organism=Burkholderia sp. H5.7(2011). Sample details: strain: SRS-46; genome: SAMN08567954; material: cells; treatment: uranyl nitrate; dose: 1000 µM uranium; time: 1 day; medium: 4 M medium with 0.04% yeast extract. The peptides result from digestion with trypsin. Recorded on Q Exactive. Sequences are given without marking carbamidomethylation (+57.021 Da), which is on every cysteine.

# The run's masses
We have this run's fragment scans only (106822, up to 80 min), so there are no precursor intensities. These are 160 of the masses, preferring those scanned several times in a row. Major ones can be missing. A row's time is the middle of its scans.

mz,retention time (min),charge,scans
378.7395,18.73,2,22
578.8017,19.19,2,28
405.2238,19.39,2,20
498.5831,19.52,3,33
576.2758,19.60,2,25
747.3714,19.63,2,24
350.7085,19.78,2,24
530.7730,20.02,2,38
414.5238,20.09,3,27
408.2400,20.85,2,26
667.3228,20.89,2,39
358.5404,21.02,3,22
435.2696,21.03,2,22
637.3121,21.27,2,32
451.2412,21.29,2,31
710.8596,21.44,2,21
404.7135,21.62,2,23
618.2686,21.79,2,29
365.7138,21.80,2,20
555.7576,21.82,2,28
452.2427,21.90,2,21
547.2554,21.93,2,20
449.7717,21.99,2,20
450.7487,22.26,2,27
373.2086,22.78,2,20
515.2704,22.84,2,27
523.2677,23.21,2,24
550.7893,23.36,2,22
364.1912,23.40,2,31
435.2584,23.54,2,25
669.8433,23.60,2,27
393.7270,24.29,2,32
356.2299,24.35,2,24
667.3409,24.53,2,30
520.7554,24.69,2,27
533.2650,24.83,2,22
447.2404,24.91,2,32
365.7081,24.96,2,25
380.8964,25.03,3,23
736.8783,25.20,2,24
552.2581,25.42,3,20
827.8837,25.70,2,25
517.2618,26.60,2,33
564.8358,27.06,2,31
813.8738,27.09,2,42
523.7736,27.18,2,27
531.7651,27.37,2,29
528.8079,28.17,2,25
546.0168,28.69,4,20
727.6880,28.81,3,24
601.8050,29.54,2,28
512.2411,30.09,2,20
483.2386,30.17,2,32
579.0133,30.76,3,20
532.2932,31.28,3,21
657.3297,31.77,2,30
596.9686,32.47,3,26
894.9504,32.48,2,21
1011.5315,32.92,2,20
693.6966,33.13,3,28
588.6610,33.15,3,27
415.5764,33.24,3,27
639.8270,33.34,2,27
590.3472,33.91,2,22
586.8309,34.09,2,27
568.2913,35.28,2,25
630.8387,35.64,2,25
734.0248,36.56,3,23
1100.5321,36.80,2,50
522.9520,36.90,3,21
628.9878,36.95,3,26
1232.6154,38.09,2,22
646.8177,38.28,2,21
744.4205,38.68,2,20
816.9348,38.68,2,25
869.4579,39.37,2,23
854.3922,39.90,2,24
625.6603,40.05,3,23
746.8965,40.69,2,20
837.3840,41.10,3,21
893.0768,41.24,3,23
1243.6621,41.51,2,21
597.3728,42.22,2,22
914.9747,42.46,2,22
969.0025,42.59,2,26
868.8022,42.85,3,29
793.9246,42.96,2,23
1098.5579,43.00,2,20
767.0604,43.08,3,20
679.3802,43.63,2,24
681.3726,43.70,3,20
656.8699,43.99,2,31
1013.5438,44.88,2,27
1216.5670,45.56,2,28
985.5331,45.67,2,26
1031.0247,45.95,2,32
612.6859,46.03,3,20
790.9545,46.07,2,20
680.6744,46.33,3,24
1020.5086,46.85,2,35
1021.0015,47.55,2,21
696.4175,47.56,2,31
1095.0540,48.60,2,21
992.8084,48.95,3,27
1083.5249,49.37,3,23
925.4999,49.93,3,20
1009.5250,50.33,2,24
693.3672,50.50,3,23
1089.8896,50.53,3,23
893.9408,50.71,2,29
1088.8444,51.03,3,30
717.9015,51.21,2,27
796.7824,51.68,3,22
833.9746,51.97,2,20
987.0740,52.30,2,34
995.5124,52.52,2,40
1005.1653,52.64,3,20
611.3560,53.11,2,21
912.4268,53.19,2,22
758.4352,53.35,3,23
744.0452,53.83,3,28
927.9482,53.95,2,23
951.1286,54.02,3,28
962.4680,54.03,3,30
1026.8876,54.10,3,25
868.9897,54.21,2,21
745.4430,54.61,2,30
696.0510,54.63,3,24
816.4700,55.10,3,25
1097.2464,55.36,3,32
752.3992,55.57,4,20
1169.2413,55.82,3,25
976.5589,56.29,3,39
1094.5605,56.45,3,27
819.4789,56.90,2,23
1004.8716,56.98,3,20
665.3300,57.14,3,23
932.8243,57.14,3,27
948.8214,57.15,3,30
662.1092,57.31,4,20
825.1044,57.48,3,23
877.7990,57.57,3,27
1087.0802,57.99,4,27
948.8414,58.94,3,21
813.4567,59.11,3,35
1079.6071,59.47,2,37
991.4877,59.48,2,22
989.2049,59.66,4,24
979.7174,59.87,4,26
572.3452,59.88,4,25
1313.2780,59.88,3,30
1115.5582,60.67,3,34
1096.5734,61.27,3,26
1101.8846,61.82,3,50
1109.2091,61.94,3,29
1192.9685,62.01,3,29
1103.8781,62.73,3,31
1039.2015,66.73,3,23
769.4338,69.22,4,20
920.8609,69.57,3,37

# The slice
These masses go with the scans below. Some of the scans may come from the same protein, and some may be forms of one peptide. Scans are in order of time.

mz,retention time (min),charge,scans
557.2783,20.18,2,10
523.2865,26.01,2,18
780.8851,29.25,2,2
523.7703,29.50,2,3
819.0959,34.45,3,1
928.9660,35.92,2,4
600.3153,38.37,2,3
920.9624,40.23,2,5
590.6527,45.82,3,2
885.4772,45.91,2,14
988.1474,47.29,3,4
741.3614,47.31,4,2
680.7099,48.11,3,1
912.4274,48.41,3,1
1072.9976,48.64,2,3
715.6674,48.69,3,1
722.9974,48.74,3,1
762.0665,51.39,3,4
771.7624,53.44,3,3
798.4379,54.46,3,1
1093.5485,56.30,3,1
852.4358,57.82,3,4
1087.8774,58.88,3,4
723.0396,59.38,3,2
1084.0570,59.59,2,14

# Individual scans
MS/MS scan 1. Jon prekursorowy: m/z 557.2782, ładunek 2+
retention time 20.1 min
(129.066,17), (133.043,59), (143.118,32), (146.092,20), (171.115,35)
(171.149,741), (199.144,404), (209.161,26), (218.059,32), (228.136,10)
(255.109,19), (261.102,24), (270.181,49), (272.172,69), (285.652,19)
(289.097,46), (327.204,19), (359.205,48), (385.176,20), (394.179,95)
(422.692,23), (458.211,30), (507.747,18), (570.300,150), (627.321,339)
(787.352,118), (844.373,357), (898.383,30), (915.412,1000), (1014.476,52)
Leading candidate: VVAGCGPNSPR
Probability correct: 99%
Competing matches: none found
Peak labels: 915.412: y9; 171.149: a2; 199.144: b2; 844.373: y8; 627.321: y6; 570.300: y5; 787.352: y7; 394.179: y7^2; 272.172: y2; 133.043: Imm-C(cam); 1014.476: y10; 270.181: b3; 359.205: y3; 289.097: internal-AGC; 171.115: internal-VA; 143.118: internal-VA-CO; 218.059: internal-GC; 898.383: y9-NH3; 458.211: y9^2; 422.692: y8^2; 385.176: y7-H2O^2; 327.204: b4; 285.652: y5^2; 507.747: y10^2; 129.066: internal-AG; 228.136: internal-VAG

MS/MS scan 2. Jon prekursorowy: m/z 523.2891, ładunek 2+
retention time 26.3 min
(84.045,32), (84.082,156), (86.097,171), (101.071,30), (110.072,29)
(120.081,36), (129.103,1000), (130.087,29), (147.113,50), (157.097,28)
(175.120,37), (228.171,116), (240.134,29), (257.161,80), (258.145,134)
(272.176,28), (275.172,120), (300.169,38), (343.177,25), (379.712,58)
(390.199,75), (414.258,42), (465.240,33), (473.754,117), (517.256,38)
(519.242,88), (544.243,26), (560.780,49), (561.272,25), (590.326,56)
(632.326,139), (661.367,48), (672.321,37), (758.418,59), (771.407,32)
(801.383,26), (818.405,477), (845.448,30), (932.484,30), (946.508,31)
Leading candidate: VKWLEDQK
Probability correct: 99%
Competing matches: none found
Peak labels: 129.103: y1-H2O; 818.405: y6; 86.097: Imm-L/I; 84.082: Imm-K-NH3; 632.326: y5; 258.145: y2-NH3; 275.172: y2; 473.754: y7^2; 228.171: b2; 519.242: y4; 257.161: y2-H2O; 390.199: y3; 147.113: y1; 300.169: internal-WL; 465.240: y7-NH3^2; 84.045: Imm-E-H2O; 771.407: b6; 946.508: y7; 101.071: Imm-Q; 130.087: y1-NH3; 272.176: internal-WL-CO; 544.243: internal-WLED; 801.383: y6-NH3
Another precursor seems to contribute: LSSPATLNSR [z=2] - 175.120: y1; 590.326: y5; 661.367: y6; 758.418: y7; 845.448: y8; 932.484: y9

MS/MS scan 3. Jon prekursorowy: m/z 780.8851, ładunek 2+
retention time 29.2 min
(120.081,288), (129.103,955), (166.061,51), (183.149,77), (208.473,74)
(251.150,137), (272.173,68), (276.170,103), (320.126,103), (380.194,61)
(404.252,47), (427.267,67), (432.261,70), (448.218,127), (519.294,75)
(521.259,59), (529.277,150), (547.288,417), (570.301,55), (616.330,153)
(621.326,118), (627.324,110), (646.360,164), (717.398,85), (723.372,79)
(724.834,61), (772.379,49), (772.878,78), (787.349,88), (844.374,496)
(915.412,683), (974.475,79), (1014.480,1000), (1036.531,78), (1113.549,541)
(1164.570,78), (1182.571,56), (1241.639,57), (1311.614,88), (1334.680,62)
Relative to scan 1, the neutral mass is about 447.21 Da heavier. The peaks in common include scan 1's y2, y5, y6, y7, y8, y9 and y10. Moved by the same mass: scan 1's b2 to 646.360 (b6 here), b3 to 717.398 (b7 here).
Leading candidate: DGFKVVAGCGPNSPR
Probability correct: 99%
Competing matches: none found
Peak labels: 1014.480: y10; 915.412: y9; 1113.549: y11; 844.374: y8; 547.288: b5; 120.081: Imm-F; 646.360: b6; 529.277: b5-H2O; 448.218: b4; 621.326: y12^2; 627.324: y6; 276.170: internal-FK; 320.126: b3; 787.349: y7; 717.398: b7; 723.372: y14^2; 772.878: precursor-NH3^2 iso1; 519.294: a5; 432.261: internal-GFKV; 272.173: y2; 1241.639: y12; 570.301: y5; 772.379: precursor-NH3^2
Another precursor seems to contribute: NKLAPSAAQTGTQVTEQPDGSLK [z=3] - 404.252: y4; 427.267: b4; 616.330: y6; 974.475: y9

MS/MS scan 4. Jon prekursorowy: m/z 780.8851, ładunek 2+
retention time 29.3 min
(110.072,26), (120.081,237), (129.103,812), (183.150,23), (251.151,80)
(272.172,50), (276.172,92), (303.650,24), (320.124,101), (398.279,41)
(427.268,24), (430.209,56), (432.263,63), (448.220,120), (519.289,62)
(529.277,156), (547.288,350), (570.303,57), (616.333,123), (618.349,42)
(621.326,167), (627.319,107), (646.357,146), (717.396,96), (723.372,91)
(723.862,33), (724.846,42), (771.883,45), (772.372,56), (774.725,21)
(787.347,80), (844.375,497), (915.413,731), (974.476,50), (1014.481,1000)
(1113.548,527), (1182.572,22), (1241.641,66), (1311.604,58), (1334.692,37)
Same precursor as scan 3 and at about the same time. Recurring here: that scan's y7, y8, y9, y10, y11, y12, y12^2 and y14^2.
Leading candidate: DGFKVVAGCGPNSPR
Probability correct: 99%
Competing matches: none found
Peak labels: 1014.481: y10; 915.413: y9; 1113.548: y11; 844.375: y8; 547.288: b5; 120.081: Imm-F; 621.326: y12^2; 529.277: b5-H2O; 646.357: b6; 448.220: b4; 627.319: y6; 320.124: b3; 717.396: b7; 276.172: internal-FK; 723.372: y14^2; 787.347: y7; 1241.641: y12; 432.263: internal-GFKV; 570.303: y5; 430.209: b4-H2O; 772.372: precursor-NH3^2; 272.172: y2; 771.883: precursor-H2O^2; 398.279: internal-KVVA

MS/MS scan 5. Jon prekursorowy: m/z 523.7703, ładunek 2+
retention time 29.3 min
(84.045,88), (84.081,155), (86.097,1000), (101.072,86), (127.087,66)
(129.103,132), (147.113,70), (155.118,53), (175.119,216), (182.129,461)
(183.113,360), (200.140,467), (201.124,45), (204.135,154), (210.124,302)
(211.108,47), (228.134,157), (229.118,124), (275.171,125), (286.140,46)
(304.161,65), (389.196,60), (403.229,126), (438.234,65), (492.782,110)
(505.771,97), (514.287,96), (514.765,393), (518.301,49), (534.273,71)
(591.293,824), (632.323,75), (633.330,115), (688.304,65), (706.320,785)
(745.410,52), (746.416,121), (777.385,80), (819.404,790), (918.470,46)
Leading candidate: QVIDGMVER
Probability correct: 99%
Competing matches: none found
Peak labels: 86.097: Imm-L/I; 591.293: y5; 819.404: y7; 706.320: y6; 200.140: a2; 514.765: precursor-H2O^2; 210.124: b2-H2O; 175.119: y1; 228.134: b2; 403.229: y3; 229.118: internal-ID; 84.045: Imm-E-H2O; 101.072: a1; 534.273: y4; 688.304: y6-H2O; 438.234: b4-H2O; 304.161: y2; 211.108: b2-NH3; 286.140: internal-IDG; 918.470: y8; 201.124: internal-ID-CO

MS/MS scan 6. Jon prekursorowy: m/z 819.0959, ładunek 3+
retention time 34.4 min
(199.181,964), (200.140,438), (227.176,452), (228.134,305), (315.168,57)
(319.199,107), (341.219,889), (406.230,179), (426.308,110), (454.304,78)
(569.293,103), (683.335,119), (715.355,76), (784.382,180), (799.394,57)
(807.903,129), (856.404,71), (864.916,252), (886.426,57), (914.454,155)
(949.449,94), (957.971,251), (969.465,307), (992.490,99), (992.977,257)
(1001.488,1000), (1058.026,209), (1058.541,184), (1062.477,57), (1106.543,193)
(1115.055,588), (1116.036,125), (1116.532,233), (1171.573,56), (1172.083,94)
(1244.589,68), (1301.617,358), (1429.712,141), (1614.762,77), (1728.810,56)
Leading candidate: IINISSVNGQKGQFGQTNYSTAK
Probability correct: 99%
Competing matches: none found
Peak labels: 1001.488: y19^2; 199.181: a2; 341.219: b3; 1115.055: y21^2; 227.176: b2; 200.140: y2-H2O; 1301.617: y12; 969.465: y9; 228.134: internal-IN; 992.977: y19-NH3^2; 864.916: y16^2; 957.971: y18^2; 1116.532: y10; 1058.026: y20^2; 1106.543: y21-NH3^2; 784.382: y7; 406.230: y4; 914.454: y17^2; 1429.712: y13; 807.903: y15^2; 683.335: y6; 426.308: a4; 319.199: y3; 569.293: y5; 992.490: y19-H2O^2; 949.449: y18-NH3^2; 454.304: b4; 715.355: y13^2; 856.404: y16-NH3^2; 1244.589: y11; 799.394: y15-NH3^2; 315.168: internal-NIS; 1728.810: y16

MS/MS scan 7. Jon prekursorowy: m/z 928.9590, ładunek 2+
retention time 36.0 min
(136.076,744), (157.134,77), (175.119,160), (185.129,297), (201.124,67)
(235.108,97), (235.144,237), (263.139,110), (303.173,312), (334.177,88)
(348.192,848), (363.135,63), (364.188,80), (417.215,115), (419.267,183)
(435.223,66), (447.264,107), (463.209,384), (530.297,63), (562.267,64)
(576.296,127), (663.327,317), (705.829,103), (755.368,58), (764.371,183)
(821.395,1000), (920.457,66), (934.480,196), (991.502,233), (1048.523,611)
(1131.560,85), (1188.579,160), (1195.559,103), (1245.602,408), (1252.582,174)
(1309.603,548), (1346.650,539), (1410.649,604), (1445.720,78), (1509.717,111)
Leading candidate: IAYVTGGM(ox)GGIGTSICQR
Probability correct: 99%
Competing matches: none found
Peak labels: 821.395: y7; 348.192: b3; 136.076: Imm-Y; 1048.523: y10; 1410.649: y14; 1309.603: y13; 1346.650: y14-CH4SO; 1245.602: y13-CH4SO; 463.209: y3; 663.327: y5; 185.129: b2; 235.144: internal-YV-CO; 991.502: y9; 934.480: y8; 764.371: y6; 419.267: a4; 1252.582: y12; 1188.579: y12-CH4SO; 175.119: y1; 576.296: y4; 1509.717: y15; 263.139: internal-YV; 447.264: b4; 1195.559: y11; 705.829: y14^2; 235.108: internal-AY; 334.177: internal-AYV; 1131.560: y11-CH4SO; 364.188: internal-YVT; 1445.720: y15-CH4SO; 157.134: a2; 201.124: internal-VT; 435.223: internal-AYVT; 530.297: b5-H2O; 363.135: internal-TGGM(ox); 755.368: y15^2

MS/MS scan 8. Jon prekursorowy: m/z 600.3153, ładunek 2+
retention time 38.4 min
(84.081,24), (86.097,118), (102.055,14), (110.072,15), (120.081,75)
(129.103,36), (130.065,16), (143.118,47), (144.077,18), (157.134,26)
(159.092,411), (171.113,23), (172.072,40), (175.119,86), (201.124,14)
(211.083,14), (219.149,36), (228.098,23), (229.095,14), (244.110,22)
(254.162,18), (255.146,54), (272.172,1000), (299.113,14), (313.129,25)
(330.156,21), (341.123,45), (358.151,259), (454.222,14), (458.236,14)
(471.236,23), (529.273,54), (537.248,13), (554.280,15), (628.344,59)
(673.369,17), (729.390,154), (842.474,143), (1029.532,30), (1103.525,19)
Leading candidate: NGWLTVAADPR
Probability correct: 99%
Competing matches: none found
Peak labels: 272.172: y2; 159.092: Imm-W; 358.151: b3; 729.390: y7; 842.474: y8; 86.097: Imm-L/I; 175.119: y1; 628.344: y6; 529.273: y5; 255.146: y2-NH3; 143.118: internal-VA-CO; 341.123: b3-NH3; 172.072: b2; 471.236: b4; 171.113: internal-VA; 244.110: internal-GW; 330.156: a3; 144.077: a2; 254.162: y2-H2O; 458.236: y4; 201.124: internal-TV

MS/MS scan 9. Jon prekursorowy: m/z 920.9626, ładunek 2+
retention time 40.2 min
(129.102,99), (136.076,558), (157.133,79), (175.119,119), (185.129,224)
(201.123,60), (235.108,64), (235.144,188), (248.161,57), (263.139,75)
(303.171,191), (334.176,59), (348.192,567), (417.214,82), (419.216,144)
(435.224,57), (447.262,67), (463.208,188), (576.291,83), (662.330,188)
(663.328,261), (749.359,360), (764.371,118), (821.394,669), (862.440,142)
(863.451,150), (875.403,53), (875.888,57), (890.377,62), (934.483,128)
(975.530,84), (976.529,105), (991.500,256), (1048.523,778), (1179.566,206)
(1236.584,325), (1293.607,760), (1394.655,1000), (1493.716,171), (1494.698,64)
Compared with scan 7, this peptide measures about 15.99 Da lighter. Recurring here: that scan's y3, y4, y5, y6, y7, y8, y9 and y10. Moved by the same mass: scan 7's y11 to 1179.566, y12 to 1236.584, y13 to 1293.607, y14 to 1394.655, y15 to 1493.716.
Leading candidate: IAYVTGGMGGIGTSICQR
Probability correct: 99%
Competing matches: none found
Peak labels: 1394.655: y14; 1048.523: y10; 1293.607: y13; 821.394: y7; 348.192: b3; 136.076: Imm-Y; 1236.584: y12; 663.328: y5; 991.500: y9; 185.129: b2; 1179.566: y11; 463.208: y3; 235.144: internal-YV-CO; 1493.716: y15; 934.483: y8; 175.119: y1; 764.371: y6; 576.291: y4; 157.133: a2; 263.139: internal-YV; 447.262: b4; 235.108: internal-AY; 201.123: internal-VT; 334.176: internal-AYV; 435.224: internal-AYVT

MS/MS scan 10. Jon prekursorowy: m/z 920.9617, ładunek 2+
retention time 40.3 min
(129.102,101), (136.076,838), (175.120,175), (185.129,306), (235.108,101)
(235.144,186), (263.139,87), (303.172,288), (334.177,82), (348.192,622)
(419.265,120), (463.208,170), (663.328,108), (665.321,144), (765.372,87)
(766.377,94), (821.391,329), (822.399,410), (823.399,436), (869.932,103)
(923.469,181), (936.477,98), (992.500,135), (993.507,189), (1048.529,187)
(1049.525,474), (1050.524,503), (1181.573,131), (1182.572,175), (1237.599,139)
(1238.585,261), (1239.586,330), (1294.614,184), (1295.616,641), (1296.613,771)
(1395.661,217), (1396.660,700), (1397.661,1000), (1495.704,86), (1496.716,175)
The same precursor as scan 9 and at about the same time. The peaks in common include scan 9's b2, b3, y1, y3, y5, y7 and y10.
Leading candidate: IAYVTGGMGGIGTSICQR
Probability correct: 90%
Competing matches: none found
Peak labels: 136.076: Imm-Y; 348.192: b3; 821.391: y7; 185.129: b2; 303.172: y2; 1048.529: y10; 175.120: y1; 463.208: y3; 663.328: y5; 334.177: internal-AYV

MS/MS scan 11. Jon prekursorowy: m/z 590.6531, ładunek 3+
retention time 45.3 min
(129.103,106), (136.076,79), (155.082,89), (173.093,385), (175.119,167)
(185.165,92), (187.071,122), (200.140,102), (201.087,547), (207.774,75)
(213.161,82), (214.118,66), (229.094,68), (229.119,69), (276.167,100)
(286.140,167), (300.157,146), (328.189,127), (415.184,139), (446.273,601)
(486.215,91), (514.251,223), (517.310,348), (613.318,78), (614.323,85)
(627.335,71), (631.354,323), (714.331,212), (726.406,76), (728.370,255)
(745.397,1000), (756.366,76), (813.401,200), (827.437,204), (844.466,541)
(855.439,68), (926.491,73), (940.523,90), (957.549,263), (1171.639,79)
Leading candidate: AEVGEIDVLVNNAGITR
Probability correct: 99%
Competing matches: none found
Peak labels: 745.397: y7; 446.273: y4; 201.087: b2; 844.466: y8; 173.093: a2; 517.310: y5; 631.354: y6; 957.549: y9; 728.370: y7-NH3; 714.331: b7; 827.437: y8-NH3; 813.401: b8; 175.119: y1; 286.140: internal-EVG; 300.157: b3; 415.184: internal-EVGE; 328.189: internal-IDV; 187.071: internal-GE; 276.167: y2; 185.165: internal-VL-CO; 940.523: y9-NH3; 614.323: y6-NH3; 213.161: internal-VL; 1171.639: y11; 926.491: b9; 229.119: internal-EV; 229.094: internal-NN; 214.118: internal-VN

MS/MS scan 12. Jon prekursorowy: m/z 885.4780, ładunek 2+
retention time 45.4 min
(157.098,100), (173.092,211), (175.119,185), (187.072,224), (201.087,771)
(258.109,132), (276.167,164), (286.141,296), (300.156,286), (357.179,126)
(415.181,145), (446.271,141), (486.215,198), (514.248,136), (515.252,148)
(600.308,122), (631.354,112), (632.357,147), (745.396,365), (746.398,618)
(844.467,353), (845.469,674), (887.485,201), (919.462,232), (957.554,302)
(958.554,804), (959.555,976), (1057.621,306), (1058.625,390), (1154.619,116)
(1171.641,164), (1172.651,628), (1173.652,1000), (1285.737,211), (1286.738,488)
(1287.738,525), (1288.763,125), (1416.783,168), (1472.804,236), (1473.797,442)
Same neutral mass as scan 11, at another charge and at about the same time. Shared peaks include scan 11's y1, y2, y4, y6, y7, y8, y9 and y11.
Leading candidate: AEVGEIDVLVNNAGITR
Probability correct: 99%
Competing matches: none found
Peak labels: 201.087: b2; 745.396: y7; 844.467: y8; 957.554: y9; 286.141: internal-EVG; 300.156: b3; 173.092: a2; 486.215: b5; 175.119: y1; 1171.641: y11; 276.167: y2; 415.181: internal-EVGE; 446.271: y4; 357.179: b4; 1154.619: y11-NH3; 631.354: y6

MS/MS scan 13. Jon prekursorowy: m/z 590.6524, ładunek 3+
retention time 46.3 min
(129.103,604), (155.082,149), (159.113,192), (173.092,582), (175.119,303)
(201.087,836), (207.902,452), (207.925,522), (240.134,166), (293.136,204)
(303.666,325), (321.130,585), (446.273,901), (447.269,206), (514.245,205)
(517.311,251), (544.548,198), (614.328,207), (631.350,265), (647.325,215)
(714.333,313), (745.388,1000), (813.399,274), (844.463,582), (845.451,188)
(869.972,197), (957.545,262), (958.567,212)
Same precursor as scan 11. Shared peaks include scan 11's b8, y1, y4, y5, y6, y7, y8 and y9.
Leading candidate: AEVGEIDVLVNNAGITR
Probability correct: 99%
Competing matches: none found
Peak labels: 745.388: y7; 446.273: y4; 201.087: b2; 173.092: a2; 844.463: y8; 714.333: b7; 175.119: y1; 813.399: b8; 631.350: y6; 957.545: y9; 517.311: y5; 614.328: y6-NH3

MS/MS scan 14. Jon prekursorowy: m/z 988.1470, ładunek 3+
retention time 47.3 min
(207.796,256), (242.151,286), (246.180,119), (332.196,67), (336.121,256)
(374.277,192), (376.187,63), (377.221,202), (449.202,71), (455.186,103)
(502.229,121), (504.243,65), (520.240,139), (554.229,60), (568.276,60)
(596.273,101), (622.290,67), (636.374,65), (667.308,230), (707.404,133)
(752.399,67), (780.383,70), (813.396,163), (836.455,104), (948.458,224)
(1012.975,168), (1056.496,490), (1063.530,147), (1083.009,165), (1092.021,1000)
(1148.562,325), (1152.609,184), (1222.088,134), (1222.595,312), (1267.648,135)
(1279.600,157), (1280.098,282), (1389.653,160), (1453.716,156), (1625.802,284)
Leading candidate: ALGYDFIASEGNVGDWDSTKEAFDKVK
Probability correct: 99%
Competing matches: none found
Peak labels: 1092.021: y20^2; 1056.496: y19^2; 1148.562: y21^2; 1222.595: y22^2 iso1; 242.151: b3; 1625.802: y14; 1280.098: y23^2 iso1; 336.121: internal-GYD; 667.308: b6; 948.458: y17^2; 374.277: y3; 1152.609: y10; 1012.975: y18^2; 1083.009: y20-H2O^2; 813.396: y14^2; 1389.653: y25^2; 1279.600: y23^2; 1453.716: y12; 520.240: b5; 1267.648: y11; 1222.088: y22^2; 707.404: y6; 502.229: b5-H2O; 246.180: y2; 836.455: y7; 449.202: internal-LGYD; 780.383: b7; 332.196: internal-FIA; 752.399: a7; 636.374: y5; 376.187: internal-DFI

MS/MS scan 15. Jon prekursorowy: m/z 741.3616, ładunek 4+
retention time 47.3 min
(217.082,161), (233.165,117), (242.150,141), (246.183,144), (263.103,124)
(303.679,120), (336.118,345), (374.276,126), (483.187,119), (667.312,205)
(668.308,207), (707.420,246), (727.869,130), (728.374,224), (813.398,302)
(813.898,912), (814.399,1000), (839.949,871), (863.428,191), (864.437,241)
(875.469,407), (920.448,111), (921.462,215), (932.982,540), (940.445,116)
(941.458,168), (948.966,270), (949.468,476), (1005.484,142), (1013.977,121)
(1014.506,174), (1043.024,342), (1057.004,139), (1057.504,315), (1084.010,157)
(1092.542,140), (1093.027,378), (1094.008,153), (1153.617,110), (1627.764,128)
The same neutral mass as scan 14, in a different charge state and at about the same time. The peaks in common include that scan's b3, b6, y2, y3, y6 and y14^2.
Leading candidate: ALGYDFIASEGNVGDWDSTKEAFDKVK
Probability correct: 60%
Competing matches: none found
Peak labels: 813.398: y14^2; 707.420: y6; 667.312: b6; 246.183: y2; 242.150: b3; 374.276: y3; 920.448: b9-H2O

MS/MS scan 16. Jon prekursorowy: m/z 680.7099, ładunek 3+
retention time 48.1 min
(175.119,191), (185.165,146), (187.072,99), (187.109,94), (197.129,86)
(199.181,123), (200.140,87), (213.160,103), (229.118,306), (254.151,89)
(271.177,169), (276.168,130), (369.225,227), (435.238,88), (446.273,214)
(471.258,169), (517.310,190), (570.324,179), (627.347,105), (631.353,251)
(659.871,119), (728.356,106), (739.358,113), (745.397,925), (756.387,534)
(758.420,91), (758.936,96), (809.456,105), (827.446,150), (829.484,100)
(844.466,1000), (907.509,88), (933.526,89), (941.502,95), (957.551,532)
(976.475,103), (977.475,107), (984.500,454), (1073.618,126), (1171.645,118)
Against scan 12, the neutral mass is about 270.17 Da heavier. Shared peaks include that scan's y1, y2, y4, y6, y7, y8, y9 and y11. Moved by the same mass: that scan's b2 to 471.258 (b4 here), b3 to 570.324 (b5 here), b4 to 627.347 (b6 here), b5 to 756.387 (b7 here).
Leading candidate: (carb)-VKAEVGEIDVLVNNAGITR
Probability correct: 85%
Competing matches: VK(carb)AEVGEIDVLVNNAGITR - 5%
Same sequence; the site is what is uncertain.
Peak labels (top candidate): 844.466: y8; 745.397: y7; 756.387: b7; 957.551: y9; 984.500: b9; 229.118: internal-EV; 631.353: y6; 446.273: y4; 175.119: y1; 517.310: y5; 570.324: b5; 271.177: b2; 471.258: b4; 827.446: y8-NH3; 185.165: internal-VL-CO; 276.168: y2; 1171.645: y11; 739.358: b7-NH3; 627.347: b6; 213.160: internal-VL; 187.072: internal-GE; 254.151: b2-NH3; 435.238: b8^2; 200.140: internal-KA

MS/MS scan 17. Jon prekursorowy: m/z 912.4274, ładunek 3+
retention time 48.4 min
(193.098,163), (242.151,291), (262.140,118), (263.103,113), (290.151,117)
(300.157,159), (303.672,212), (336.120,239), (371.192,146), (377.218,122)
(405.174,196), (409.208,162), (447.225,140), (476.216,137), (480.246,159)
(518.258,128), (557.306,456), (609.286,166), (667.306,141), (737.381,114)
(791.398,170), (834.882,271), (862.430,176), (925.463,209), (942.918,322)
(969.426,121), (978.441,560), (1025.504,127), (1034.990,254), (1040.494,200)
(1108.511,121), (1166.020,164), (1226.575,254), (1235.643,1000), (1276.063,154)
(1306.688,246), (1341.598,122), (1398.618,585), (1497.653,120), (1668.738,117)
Relative to scan 14, the neutral mass is about 227.16 Da lighter. Shared peaks include scan 14's b3 and b6. Shifted by that mass: that scan's y5 to 409.208 (y3 here), y6 to 480.246 (y4 here), y7 to 609.286 (y5 here), y10 to 925.463 (y8 here), y11 to 1040.494 (y9 here).
Leading candidate: ALGYDFIASEGNVGDWDSTKEAFDK
Probability correct: 99%
Competing matches: none found
Peak labels: 1398.618: y12; 978.441: y18^2; 942.918: y17^2; 242.151: b3; 834.882: y15^2; 1034.990: y19^2; 1226.575: y10; 336.120: internal-GYD; 925.463: y8; 1040.494: y9; 609.286: y5; 1166.020: y21^2; 409.208: y3; 480.246: y4; 1276.063: y23^2; 667.306: b6; 447.225: internal-DFIA; 1341.598: y11; 969.426: y18-H2O^2; 1108.511: y20^2; 262.140: y2; 1668.738: y15; 737.381: y6; 263.103: internal-DF

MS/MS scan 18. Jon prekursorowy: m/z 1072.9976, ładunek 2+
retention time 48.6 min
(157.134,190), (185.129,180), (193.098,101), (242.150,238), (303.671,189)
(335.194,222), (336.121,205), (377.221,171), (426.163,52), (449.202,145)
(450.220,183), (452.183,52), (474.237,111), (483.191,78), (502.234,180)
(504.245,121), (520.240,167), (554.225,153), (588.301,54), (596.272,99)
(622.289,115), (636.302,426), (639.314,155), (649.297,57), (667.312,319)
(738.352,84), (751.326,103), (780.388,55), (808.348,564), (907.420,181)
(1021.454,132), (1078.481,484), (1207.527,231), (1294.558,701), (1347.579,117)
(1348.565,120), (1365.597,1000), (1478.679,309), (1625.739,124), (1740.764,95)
Relative to scan 17, the neutral mass is about 590.28 Da lighter. The peaks in common include scan 17's b3 and b6. Moved by the same mass: scan 17's y9 to 450.220 (y4 here), y10 to 636.302 (y5 here), y11 to 751.326 (y6 here), y12 to 808.348 (y7 here), y15 to 1078.481 (y10 here).
Leading candidate: ALGYDFIASEGNVGDWDSTK
Probability correct: 99%
Competing matches: none found
Peak labels: 1365.597: y13; 1294.558: y12; 808.348: y7; 1078.481: y10; 636.302: y5; 667.312: b6; 1478.679: y14; 242.150: b3; 1207.527: y11; 335.194: y3; 336.121: internal-GYD; 157.134: a2; 450.220: y4; 907.420: y8; 185.129: b2; 502.234: b5-H2O; 520.240: b5; 639.314: a6; 449.202: internal-LGYD; 1021.454: y9; 1625.739: y15; 1348.565: y13-NH3; 1347.579: y13-H2O; 751.326: y6; 1740.764: y16; 483.191: internal-GYDF; 649.297: b6-H2O; 780.388: b7

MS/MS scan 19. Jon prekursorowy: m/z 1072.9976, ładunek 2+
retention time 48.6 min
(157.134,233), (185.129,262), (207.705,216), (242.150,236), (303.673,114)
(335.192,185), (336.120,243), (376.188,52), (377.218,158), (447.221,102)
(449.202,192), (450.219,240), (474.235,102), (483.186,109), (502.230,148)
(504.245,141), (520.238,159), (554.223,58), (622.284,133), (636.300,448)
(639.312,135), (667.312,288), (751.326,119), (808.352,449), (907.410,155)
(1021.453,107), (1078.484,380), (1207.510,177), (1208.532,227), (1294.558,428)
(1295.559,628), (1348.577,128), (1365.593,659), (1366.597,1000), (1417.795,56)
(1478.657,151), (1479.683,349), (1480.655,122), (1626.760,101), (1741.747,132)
Same precursor as scan 18 and at about the same time. The peaks in common include scan 18's y7, y8, y9, y10, y11, y12, y13 and y14.
Leading candidate: ALGYDFIASEGNVGDWDSTK
Probability correct: 99%
Competing matches: none found
Peak labels: 1366.597: y13 iso1; 1365.593: y13; 1295.559: y12 iso1; 808.352: y7; 636.300: y5; 1294.558: y12; 1078.484: y10; 667.312: b6; 185.129: b2; 336.120: internal-GYD; 450.219: y4; 242.150: b3; 157.134: a2; 449.202: internal-LGYD; 335.192: y3; 1207.510: y11; 520.238: b5; 907.410: y8; 1478.657: y14; 502.230: b5-H2O; 639.312: a6; 1348.577: y13-NH3; 751.326: y6; 483.186: internal-GYDF; 1021.453: y9; 447.221: internal-DFIA; 376.188: internal-DFI

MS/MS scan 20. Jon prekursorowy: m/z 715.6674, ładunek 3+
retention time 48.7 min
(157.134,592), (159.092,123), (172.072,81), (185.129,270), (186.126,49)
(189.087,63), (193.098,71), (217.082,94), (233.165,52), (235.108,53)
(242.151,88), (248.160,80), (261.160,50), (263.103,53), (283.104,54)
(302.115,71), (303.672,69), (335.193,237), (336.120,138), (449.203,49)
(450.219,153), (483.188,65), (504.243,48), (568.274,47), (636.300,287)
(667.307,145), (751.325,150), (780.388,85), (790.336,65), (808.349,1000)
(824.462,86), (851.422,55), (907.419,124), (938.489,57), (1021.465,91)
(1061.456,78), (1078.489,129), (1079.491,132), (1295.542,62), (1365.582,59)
Same neutral mass as scan 18, at another charge and at about the same time. Recurring here: that scan's y4, y5, y6, y7, y8, y9, y10 and y13.
Leading candidate: ALGYDFIASEGNVGDWDSTK
Probability correct: 99%
Competing matches: none found
Peak labels: 808.349: y7; 157.134: a2; 636.300: y5; 185.129: b2; 335.193: y3; 450.219: y4; 751.325: y6; 667.307: b6; 336.120: internal-GYD; 1079.491: y10 iso1; 1078.489: y10; 907.419: y8; 159.092: y3-H2O^2; 217.082: internal-SE; 1021.465: y9; 242.151: b3; 780.388: b7; 172.072: internal-GN; 248.160: y2; 1061.456: y10-NH3; 302.115: internal-DW; 790.336: y7-H2O; 483.188: internal-GYDF; 189.087: internal-ST; 1365.582: y13; 851.422: b8; 235.108: internal-DF-CO; 263.103: internal-DF; 233.165: internal-FI-CO; 261.160: internal-FI; 449.203: internal-LGYD

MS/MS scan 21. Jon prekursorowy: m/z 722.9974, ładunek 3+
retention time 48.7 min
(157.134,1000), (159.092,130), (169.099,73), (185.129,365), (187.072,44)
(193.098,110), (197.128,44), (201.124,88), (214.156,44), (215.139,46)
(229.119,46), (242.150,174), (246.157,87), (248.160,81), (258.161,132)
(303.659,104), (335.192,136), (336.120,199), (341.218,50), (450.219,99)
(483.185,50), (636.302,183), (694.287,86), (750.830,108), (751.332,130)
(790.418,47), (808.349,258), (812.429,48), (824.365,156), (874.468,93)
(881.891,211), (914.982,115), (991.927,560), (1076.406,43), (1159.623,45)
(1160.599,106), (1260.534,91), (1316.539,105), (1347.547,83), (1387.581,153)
Against scan 18, the neutral mass is about 21.99 Da heavier. The peaks in common include that scan's b2, b3, y3, y4, y5, y6 and y7. Moved by the same mass: scan 18's y12 to 1316.539, y13 to 1387.581.
Leading candidate: ALGYDFIASEGNVGDWDSTK with a sodium ion in place of a proton (+21.982 Da); the site is not settled
Probability correct: 90%
Competing matches: none found
Peak labels: 157.134: a2; 991.927: y18^2; 185.129: b2; 808.349: y7; 881.891: y16^2; 336.120: internal-GYD; 636.302: y5; 242.150: b3; 824.365: y15^2; 1387.581: y13; 335.192: y3; 159.092: y3-H2O^2; 751.332: y6; 750.830: y14^2; 1316.539: y12; 450.219: y4; 1260.534: b12; 694.287: y13^2; 248.160: y2; 483.185: internal-GYDF; 214.156: a3

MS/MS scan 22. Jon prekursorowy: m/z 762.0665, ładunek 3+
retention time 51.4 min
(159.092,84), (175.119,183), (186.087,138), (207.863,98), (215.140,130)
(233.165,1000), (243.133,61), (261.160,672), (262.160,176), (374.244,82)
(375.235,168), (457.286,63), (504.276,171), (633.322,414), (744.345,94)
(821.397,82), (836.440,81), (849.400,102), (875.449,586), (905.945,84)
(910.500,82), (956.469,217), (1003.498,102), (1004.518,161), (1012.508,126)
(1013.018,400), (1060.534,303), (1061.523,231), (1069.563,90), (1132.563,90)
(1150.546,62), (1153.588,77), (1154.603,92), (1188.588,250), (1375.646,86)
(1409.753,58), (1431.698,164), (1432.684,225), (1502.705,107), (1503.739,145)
Leading candidate: FLLTLGHAGWGAGQLEEEISR
Probability correct: 99%
Competing matches: none found
Peak labels: 233.165: a2; 261.160: b2; 875.449: y7; 633.322: y5; 1060.534: y9; 1188.588: y11; 175.119: y1; 504.276: y4; 375.235: y3; 1431.698: y13; 186.087: internal-GQ; 215.140: internal-LT; 1012.508: y19^2; 1502.705: y14; 1003.498: y8; 744.345: y6-H2O; 159.092: Imm-W; 910.500: b9; 374.244: b3; 457.286: b4-H2O; 243.133: internal-LE; 1409.753: b14

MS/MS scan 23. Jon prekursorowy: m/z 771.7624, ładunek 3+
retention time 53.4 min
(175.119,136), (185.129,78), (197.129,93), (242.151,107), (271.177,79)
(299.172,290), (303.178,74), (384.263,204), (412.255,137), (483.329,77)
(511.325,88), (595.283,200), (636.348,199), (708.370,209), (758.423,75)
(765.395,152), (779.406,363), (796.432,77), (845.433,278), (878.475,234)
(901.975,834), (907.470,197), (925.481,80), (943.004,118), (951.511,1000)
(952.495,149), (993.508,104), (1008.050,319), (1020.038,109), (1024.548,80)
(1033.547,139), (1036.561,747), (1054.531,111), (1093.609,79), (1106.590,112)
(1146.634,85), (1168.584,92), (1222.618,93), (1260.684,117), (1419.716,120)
Leading candidate: GALGLVINRPTDIDLESLFNR
Probability correct: 99%
Competing matches: none found
Peak labels: 951.511: y16^2; 901.975: y15^2; 1036.561: y18^2; 779.406: y13-H2O^2; 1008.050: y17^2; 299.172: b4; 845.433: y14^2; 878.475: y7; 384.263: a5; 636.348: y5; 765.395: y6; 412.255: b5; 175.119: y1; 1419.716: y12; 943.004: y16-NH3^2; 1106.590: y9; 242.151: b3; 993.508: y8; 511.325: b6; 271.177: a4; 185.129: internal-AL; 483.329: a6
Another precursor seems to contribute: AGFPPIHLAEINFQALYEQR [z=3] - 303.178: y2; 595.283: y4; 708.370: y5; 907.470: y7; 1033.547: b10; 1054.531: y8; 1146.634: b11; 1168.584: y9; 1260.684: b12

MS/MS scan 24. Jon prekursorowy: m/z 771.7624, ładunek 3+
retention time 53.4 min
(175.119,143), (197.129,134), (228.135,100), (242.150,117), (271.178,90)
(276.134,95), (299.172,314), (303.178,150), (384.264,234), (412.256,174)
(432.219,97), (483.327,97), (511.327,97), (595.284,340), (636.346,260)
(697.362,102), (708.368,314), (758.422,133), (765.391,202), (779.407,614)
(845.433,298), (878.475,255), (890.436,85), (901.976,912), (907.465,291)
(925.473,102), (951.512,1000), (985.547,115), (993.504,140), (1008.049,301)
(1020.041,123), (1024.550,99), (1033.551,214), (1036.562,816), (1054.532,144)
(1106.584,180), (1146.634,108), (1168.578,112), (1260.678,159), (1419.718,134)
The same precursor as scan 23 and at about the same time. The peaks in common include that scan's y8, y9, y12, y14^2, y15^2, y16^2, y17^2 and y18^2.
Leading candidate: GALGLVINRPTDIDLESLFNR
Probability correct: 99%
Competing matches: none found
Peak labels: 951.512: y16^2; 901.976: y15^2; 1036.562: y18^2; 779.407: y13-H2O^2; 299.172: b4; 1008.049: y17^2; 845.433: y14^2; 636.346: y5; 878.475: y7; 384.264: a5; 765.391: y6; 1106.584: y9; 412.256: b5; 175.119: y1; 993.504: y8; 1419.718: y12; 242.150: b3; 228.135: internal-IN; 483.327: a6; 511.327: b6; 271.178: a4
Another precursor seems to contribute: AGFPPIHLAEINFQALYEQR [z=3] - 276.134: b3; 303.178: y2; 432.219: y3; 595.284: y4; 708.368: y5; 907.465: y7; 1033.551: b10; 1054.532: y8; 1146.634: b11; 1168.578: y9; 1260.678: b12

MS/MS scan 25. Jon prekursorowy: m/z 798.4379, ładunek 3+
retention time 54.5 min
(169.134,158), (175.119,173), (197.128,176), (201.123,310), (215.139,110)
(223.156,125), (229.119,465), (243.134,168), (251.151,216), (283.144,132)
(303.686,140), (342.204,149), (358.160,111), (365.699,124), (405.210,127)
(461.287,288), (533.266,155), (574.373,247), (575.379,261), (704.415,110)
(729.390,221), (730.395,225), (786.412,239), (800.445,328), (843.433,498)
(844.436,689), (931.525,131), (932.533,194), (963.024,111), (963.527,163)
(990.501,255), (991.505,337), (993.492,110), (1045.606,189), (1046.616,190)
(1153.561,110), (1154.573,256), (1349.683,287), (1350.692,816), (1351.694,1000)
Leading candidate: LDIEPLLHIPVYFGGPVQTER
Probability correct: 99%
Competing matches: none found
Peak labels: 843.433: y8; 229.119: b2; 201.123: a2; 461.287: internal-PLLH; 1349.683: y12; 990.501: y9; 574.373: internal-PLLHI; 786.412: y7; 729.390: y6; 175.119: y1; 533.266: y4; 342.204: b3; 931.525: b8; 405.210: y3; 358.160: internal-DIE; 1153.561: y10

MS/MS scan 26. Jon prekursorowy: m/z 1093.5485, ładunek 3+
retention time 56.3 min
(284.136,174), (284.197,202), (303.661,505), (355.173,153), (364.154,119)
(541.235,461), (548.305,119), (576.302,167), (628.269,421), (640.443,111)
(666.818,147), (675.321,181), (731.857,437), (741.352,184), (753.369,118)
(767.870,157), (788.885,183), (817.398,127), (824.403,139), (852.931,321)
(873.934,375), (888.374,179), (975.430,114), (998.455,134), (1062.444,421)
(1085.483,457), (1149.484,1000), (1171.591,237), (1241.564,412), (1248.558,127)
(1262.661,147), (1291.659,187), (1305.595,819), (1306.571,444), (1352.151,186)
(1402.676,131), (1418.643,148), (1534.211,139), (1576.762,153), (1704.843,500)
Leading candidate: IVFDTPAEERFEAALGLLGVSSSM(ox)LSGEAGHA selected as M+1
Probability correct: 99%
Competing matches: none found
Peak labels: 1149.484: y12; 541.235: y6; 1085.483: y12-CH4SO; 628.269: y7; 1062.444: y11; 873.934: b16^2; 284.197: internal-LGL; 741.352: y8; 788.885: b14^2; 284.136: y3; 576.302: b5; 355.173: y4; 1576.762: b14; 1418.643: y15; 998.455: y11-CH4SO; 1248.558: y13; 548.305: a5; 753.369: b13^2; 975.430: y10

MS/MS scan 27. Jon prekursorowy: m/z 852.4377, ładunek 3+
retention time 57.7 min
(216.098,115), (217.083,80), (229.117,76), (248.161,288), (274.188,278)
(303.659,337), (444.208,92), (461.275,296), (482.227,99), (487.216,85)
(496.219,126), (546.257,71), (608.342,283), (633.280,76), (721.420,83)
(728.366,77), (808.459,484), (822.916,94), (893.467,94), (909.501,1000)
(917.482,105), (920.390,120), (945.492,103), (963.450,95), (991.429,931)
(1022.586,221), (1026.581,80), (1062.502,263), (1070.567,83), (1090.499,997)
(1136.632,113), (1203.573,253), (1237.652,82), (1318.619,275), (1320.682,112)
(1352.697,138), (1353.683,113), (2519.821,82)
Leading candidate: MTREDWTAVIDTNLTSLFNVTK
Probability correct: 99%
Competing matches: none found
Peak labels: 909.501: y8; 1090.499: b9; 991.429: b8; 808.459: y7; 461.275: y4; 248.161: y2; 608.342: y5; 1318.619: b11; 1062.502: a9; 1203.573: b10; 1022.586: y9; 1352.697: y12; 496.219: b8^2; 920.390: b7; 216.098: internal-TN; 1136.632: y10; 444.208: internal-IDTN; 487.216: b8-H2O^2; 721.420: y6; 217.083: internal-DT; 229.117: internal-ID

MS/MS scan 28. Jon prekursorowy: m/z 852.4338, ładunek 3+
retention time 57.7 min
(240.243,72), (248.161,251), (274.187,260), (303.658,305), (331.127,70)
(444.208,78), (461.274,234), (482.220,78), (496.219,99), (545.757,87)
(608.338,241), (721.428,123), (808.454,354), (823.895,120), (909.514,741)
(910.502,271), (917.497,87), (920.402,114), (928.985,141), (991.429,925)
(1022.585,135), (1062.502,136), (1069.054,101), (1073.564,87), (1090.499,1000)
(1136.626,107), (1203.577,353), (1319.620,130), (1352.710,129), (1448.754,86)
The same precursor as scan 27 and at about the same time. The peaks in common include scan 27's y4, y5, y6, y7, y8, y9, y10 and y12.
Leading candidate: MTREDWTAVIDTNLTSLFNVTK
Probability correct: 99%
Competing matches: none found
Peak labels: 1090.499: b9; 991.429: b8; 909.514: y8; 808.454: y7; 1203.577: b10; 248.161: y2; 608.338: y5; 461.274: y4; 1062.502: a9; 1022.585: y9; 1352.710: y12; 721.428: y6; 823.895: b14^2; 920.402: b7; 1136.626: y10; 496.219: b8^2; 545.757: b9^2; 1448.754: y13-NH3; 444.208: internal-IDTN; 331.127: internal-DTN

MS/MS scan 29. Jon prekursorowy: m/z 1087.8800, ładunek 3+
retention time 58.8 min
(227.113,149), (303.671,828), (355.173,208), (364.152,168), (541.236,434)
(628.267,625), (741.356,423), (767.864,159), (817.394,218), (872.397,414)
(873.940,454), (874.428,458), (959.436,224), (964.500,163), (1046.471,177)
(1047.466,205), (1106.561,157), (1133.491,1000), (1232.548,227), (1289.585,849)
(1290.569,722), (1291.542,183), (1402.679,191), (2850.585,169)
Leading candidate: IVFDTPAEERFEAALGLLGVSSSMLSGEAGHA
Probability correct: 90%
Competing matches: none found
Peak labels: 1133.491: y12; 1289.585: y14; 628.267: y7; 873.940: b16^2; 541.236: y6; 741.356: y8; 872.397: y9; 1232.548: y13; 959.436: y10; 355.173: y4; 1047.466: y11 iso1; 1402.679: y15; 1046.471: y11; 364.152: internal-FDT; 227.113: y2

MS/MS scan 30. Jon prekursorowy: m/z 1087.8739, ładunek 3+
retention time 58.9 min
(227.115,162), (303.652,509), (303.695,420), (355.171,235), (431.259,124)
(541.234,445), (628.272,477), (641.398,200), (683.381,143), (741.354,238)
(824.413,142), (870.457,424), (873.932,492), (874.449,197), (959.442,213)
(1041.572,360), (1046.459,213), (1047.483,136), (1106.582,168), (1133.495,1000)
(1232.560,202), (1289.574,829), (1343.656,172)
The same precursor as scan 29 and at about the same time. The peaks in common include that scan's y6, y7, y8, y10, y11, y12, y13 and y14.
Leading candidate: IVFDTPAEERFEAALGLLGVSSSMLSGEAGHA
Probability correct: 90%
Competing matches: none found
Peak labels: 1133.495: y12; 1289.574: y14; 873.932: b16^2; 628.272: y7; 541.234: y6; 741.354: y8; 355.171: y4; 959.442: y10; 1046.459: y11; 1232.560: y13; 1343.656: y27^2; 227.115: y2

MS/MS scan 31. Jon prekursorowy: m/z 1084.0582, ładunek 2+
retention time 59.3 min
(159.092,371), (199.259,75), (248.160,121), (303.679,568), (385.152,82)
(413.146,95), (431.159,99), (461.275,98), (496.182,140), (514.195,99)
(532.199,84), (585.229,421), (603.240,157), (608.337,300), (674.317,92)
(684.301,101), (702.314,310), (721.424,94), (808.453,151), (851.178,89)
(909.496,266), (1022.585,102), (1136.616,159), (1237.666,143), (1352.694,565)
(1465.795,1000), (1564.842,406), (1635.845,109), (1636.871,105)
Against scan 28, the neutral mass is about 388.18 Da lighter. The peaks in common include that scan's y4, y5, y6, y7, y8, y9, y10 and y12. Moved by the same mass: scan 28's b8 to 603.240 (b5 here), b9 to 702.314 (b6 here).
Leading candidate: EDWTAVIDTNLTSLFNVTK
Probability correct: 99%
Competing matches: none found
Peak labels: 1465.795: y13; 1352.694: y12; 585.229: b5-H2O; 1564.842: y14; 159.092: Imm-W; 702.314: b6; 608.337: y5; 909.496: y8; 1136.616: y10; 603.240: b5; 808.453: y7; 1237.666: y11; 248.160: y2; 1022.585: y9; 684.301: b6-H2O; 431.159: b3; 514.195: b4-H2O; 461.275: y4; 413.146: b3-H2O; 721.424: y6; 674.317: a6; 532.199: b4

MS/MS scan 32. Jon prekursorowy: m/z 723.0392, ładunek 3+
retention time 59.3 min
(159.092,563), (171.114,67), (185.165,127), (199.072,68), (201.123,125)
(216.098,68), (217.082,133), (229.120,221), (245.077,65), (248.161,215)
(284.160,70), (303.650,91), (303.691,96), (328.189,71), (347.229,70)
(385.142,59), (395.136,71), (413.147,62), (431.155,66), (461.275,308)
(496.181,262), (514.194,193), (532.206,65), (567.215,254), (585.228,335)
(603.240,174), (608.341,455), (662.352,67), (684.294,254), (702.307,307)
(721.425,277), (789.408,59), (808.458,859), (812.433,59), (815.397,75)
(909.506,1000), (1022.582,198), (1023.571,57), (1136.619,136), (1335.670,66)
The same neutral mass as scan 31, at another charge and at about the same time. Shared peaks include that scan's y2, y4, y5, y6, y7, y8, y9 and y10.
Leading candidate: EDWTAVIDTNLTSLFNVTK
Probability correct: 99%
Competing matches: none found
Peak labels: 909.506: y8; 808.458: y7; 159.092: Imm-W; 608.341: y5; 585.228: b5-H2O; 461.275: y4; 702.307: b6; 721.425: y6; 684.294: b6-H2O; 229.120: internal-ID; 248.161: y2; 1022.582: y9; 514.194: b4-H2O; 603.240: b5; 1136.619: y10; 217.082: a2; 201.123: internal-SL; 815.397: b7; 328.189: internal-VID; 347.229: y3; 216.098: internal-TN; 171.114: internal-AV; 431.155: b3; 1335.670: y12-NH3; 245.077: b2; 532.206: b4; 413.147: b3-H2O

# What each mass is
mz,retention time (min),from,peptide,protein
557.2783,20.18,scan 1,VVAGCGPNSPR,3-ketoacyl-ACP reductase (A0A2S8I2H5)
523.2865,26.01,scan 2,VKWLEDQK,3-ketoacyl-ACP reductase (A0A2S8I2H5)
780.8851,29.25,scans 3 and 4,DGFKVVAGCGPNSPR,3-ketoacyl-ACP reductase (A0A2S8I2H5)
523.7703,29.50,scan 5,QVIDGMVER,3-ketoacyl-ACP reductase (A0A2S8I2H5)
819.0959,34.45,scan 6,IINISSVNGQKGQFGQTNYSTAK,3-ketoacyl-ACP reductase (A0A2S8I2H5)
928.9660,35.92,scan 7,IAYVTGGM(ox)GGIGTSICQR,3-ketoacyl-ACP reductase (A0A2S8I2H5)
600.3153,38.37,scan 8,NGWLTVAADPR,UPF0301 protein C5615_33065 (A0A095EVD6)
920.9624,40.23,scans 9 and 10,IAYVTGGMGGIGTSICQR,3-ketoacyl-ACP reductase (A0A2S8I2H5)
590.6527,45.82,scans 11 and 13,AEVGEIDVLVNNAGITR,3-ketoacyl-ACP reductase (A0A2S8I2H5)
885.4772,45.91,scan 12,AEVGEIDVLVNNAGITR,3-ketoacyl-ACP reductase (A0A2S8I2H5)
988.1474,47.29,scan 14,ALGYDFIASEGNVGDWDSTKEAFDKVK,3-ketoacyl-ACP reductase (A0A2S8I2H5)
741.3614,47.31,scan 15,ALGYDFIASEGNVGDWDSTKEAFDKVK (uncertain),"3-ketoacyl-ACP reductase (A0A2S8I2H5), if the peptide is right"
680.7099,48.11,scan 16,(carb)-VKAEVGEIDVLVNNAGITR (site uncertain),3-ketoacyl-ACP reductase (A0A2S8I2H5)
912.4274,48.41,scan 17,ALGYDFIASEGNVGDWDSTKEAFDK,3-ketoacyl-ACP reductase (A0A2S8I2H5)
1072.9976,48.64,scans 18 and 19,ALGYDFIASEGNVGDWDSTK,3-ketoacyl-ACP reductase (A0A2S8I2H5)
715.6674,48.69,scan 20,ALGYDFIASEGNVGDWDSTK,3-ketoacyl-ACP reductase (A0A2S8I2H5)
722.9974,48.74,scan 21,"ALGYDFIASEGNVGDWDSTK, carrying a sodium ion in place of a proton (+21.982 Da) at an undetermined site",3-ketoacyl-ACP reductase (A0A2S8I2H5)
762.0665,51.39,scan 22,FLLTLGHAGWGAGQLEEEISR,UPF0301 protein C5615_33065 (A0A095EVD6)
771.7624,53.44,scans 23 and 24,GALGLVINRPTDIDLESLFNR,UPF0301 protein C5615_33065 (A0A095EVD6)
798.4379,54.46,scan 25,LDIEPLLHIPVYFGGPVQTER,UPF0301 protein C5615_33065 (A0A095EVD6)
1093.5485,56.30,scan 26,IVFDTPAEERFEAALGLLGVSSSM(ox)LSGEAGHA selected as M+1,UPF0301 protein C5615_33065 (A0A095EVD6)
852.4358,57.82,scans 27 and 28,MTREDWTAVIDTNLTSLFNVTK,a variant or close relative of 3-ketoacyl-ACP reductase (A0A2S8I2H5)
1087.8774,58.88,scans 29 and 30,IVFDTPAEERFEAALGLLGVSSSMLSGEAGHA,UPF0301 protein C5615_33065 (A0A095EVD6)
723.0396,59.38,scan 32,EDWTAVIDTNLTSLFNVTK,3-ketoacyl-ACP reductase (A0A2S8I2H5)
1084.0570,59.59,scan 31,EDWTAVIDTNLTSLFNVTK,3-ketoacyl-ACP reductase (A0A2S8I2H5)

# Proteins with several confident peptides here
- Scans 1, 2, 3, 4, 5, 6, 7, 9, 10, 11, 12, 13, 14, 16, 17, 18, 19, 20, 21, 27, 28, 31 and 32: 13 peptides of 3-ketoacyl-ACP reductase (C5615_35465, A0A2S8I2H5, Burkholderia cepacia) or of its close relatives. Scan 15 may belong here too.
- Scans 8, 22, 23, 24, 25, 26, 29 and 30: 5 peptides of UPF0301 protein C5615_33065 (C5615_33065, A0A095EVD6, Burkholderia cepacia). These scans cover residues 40-60, 65-85 and 129-192 of its 192 residues.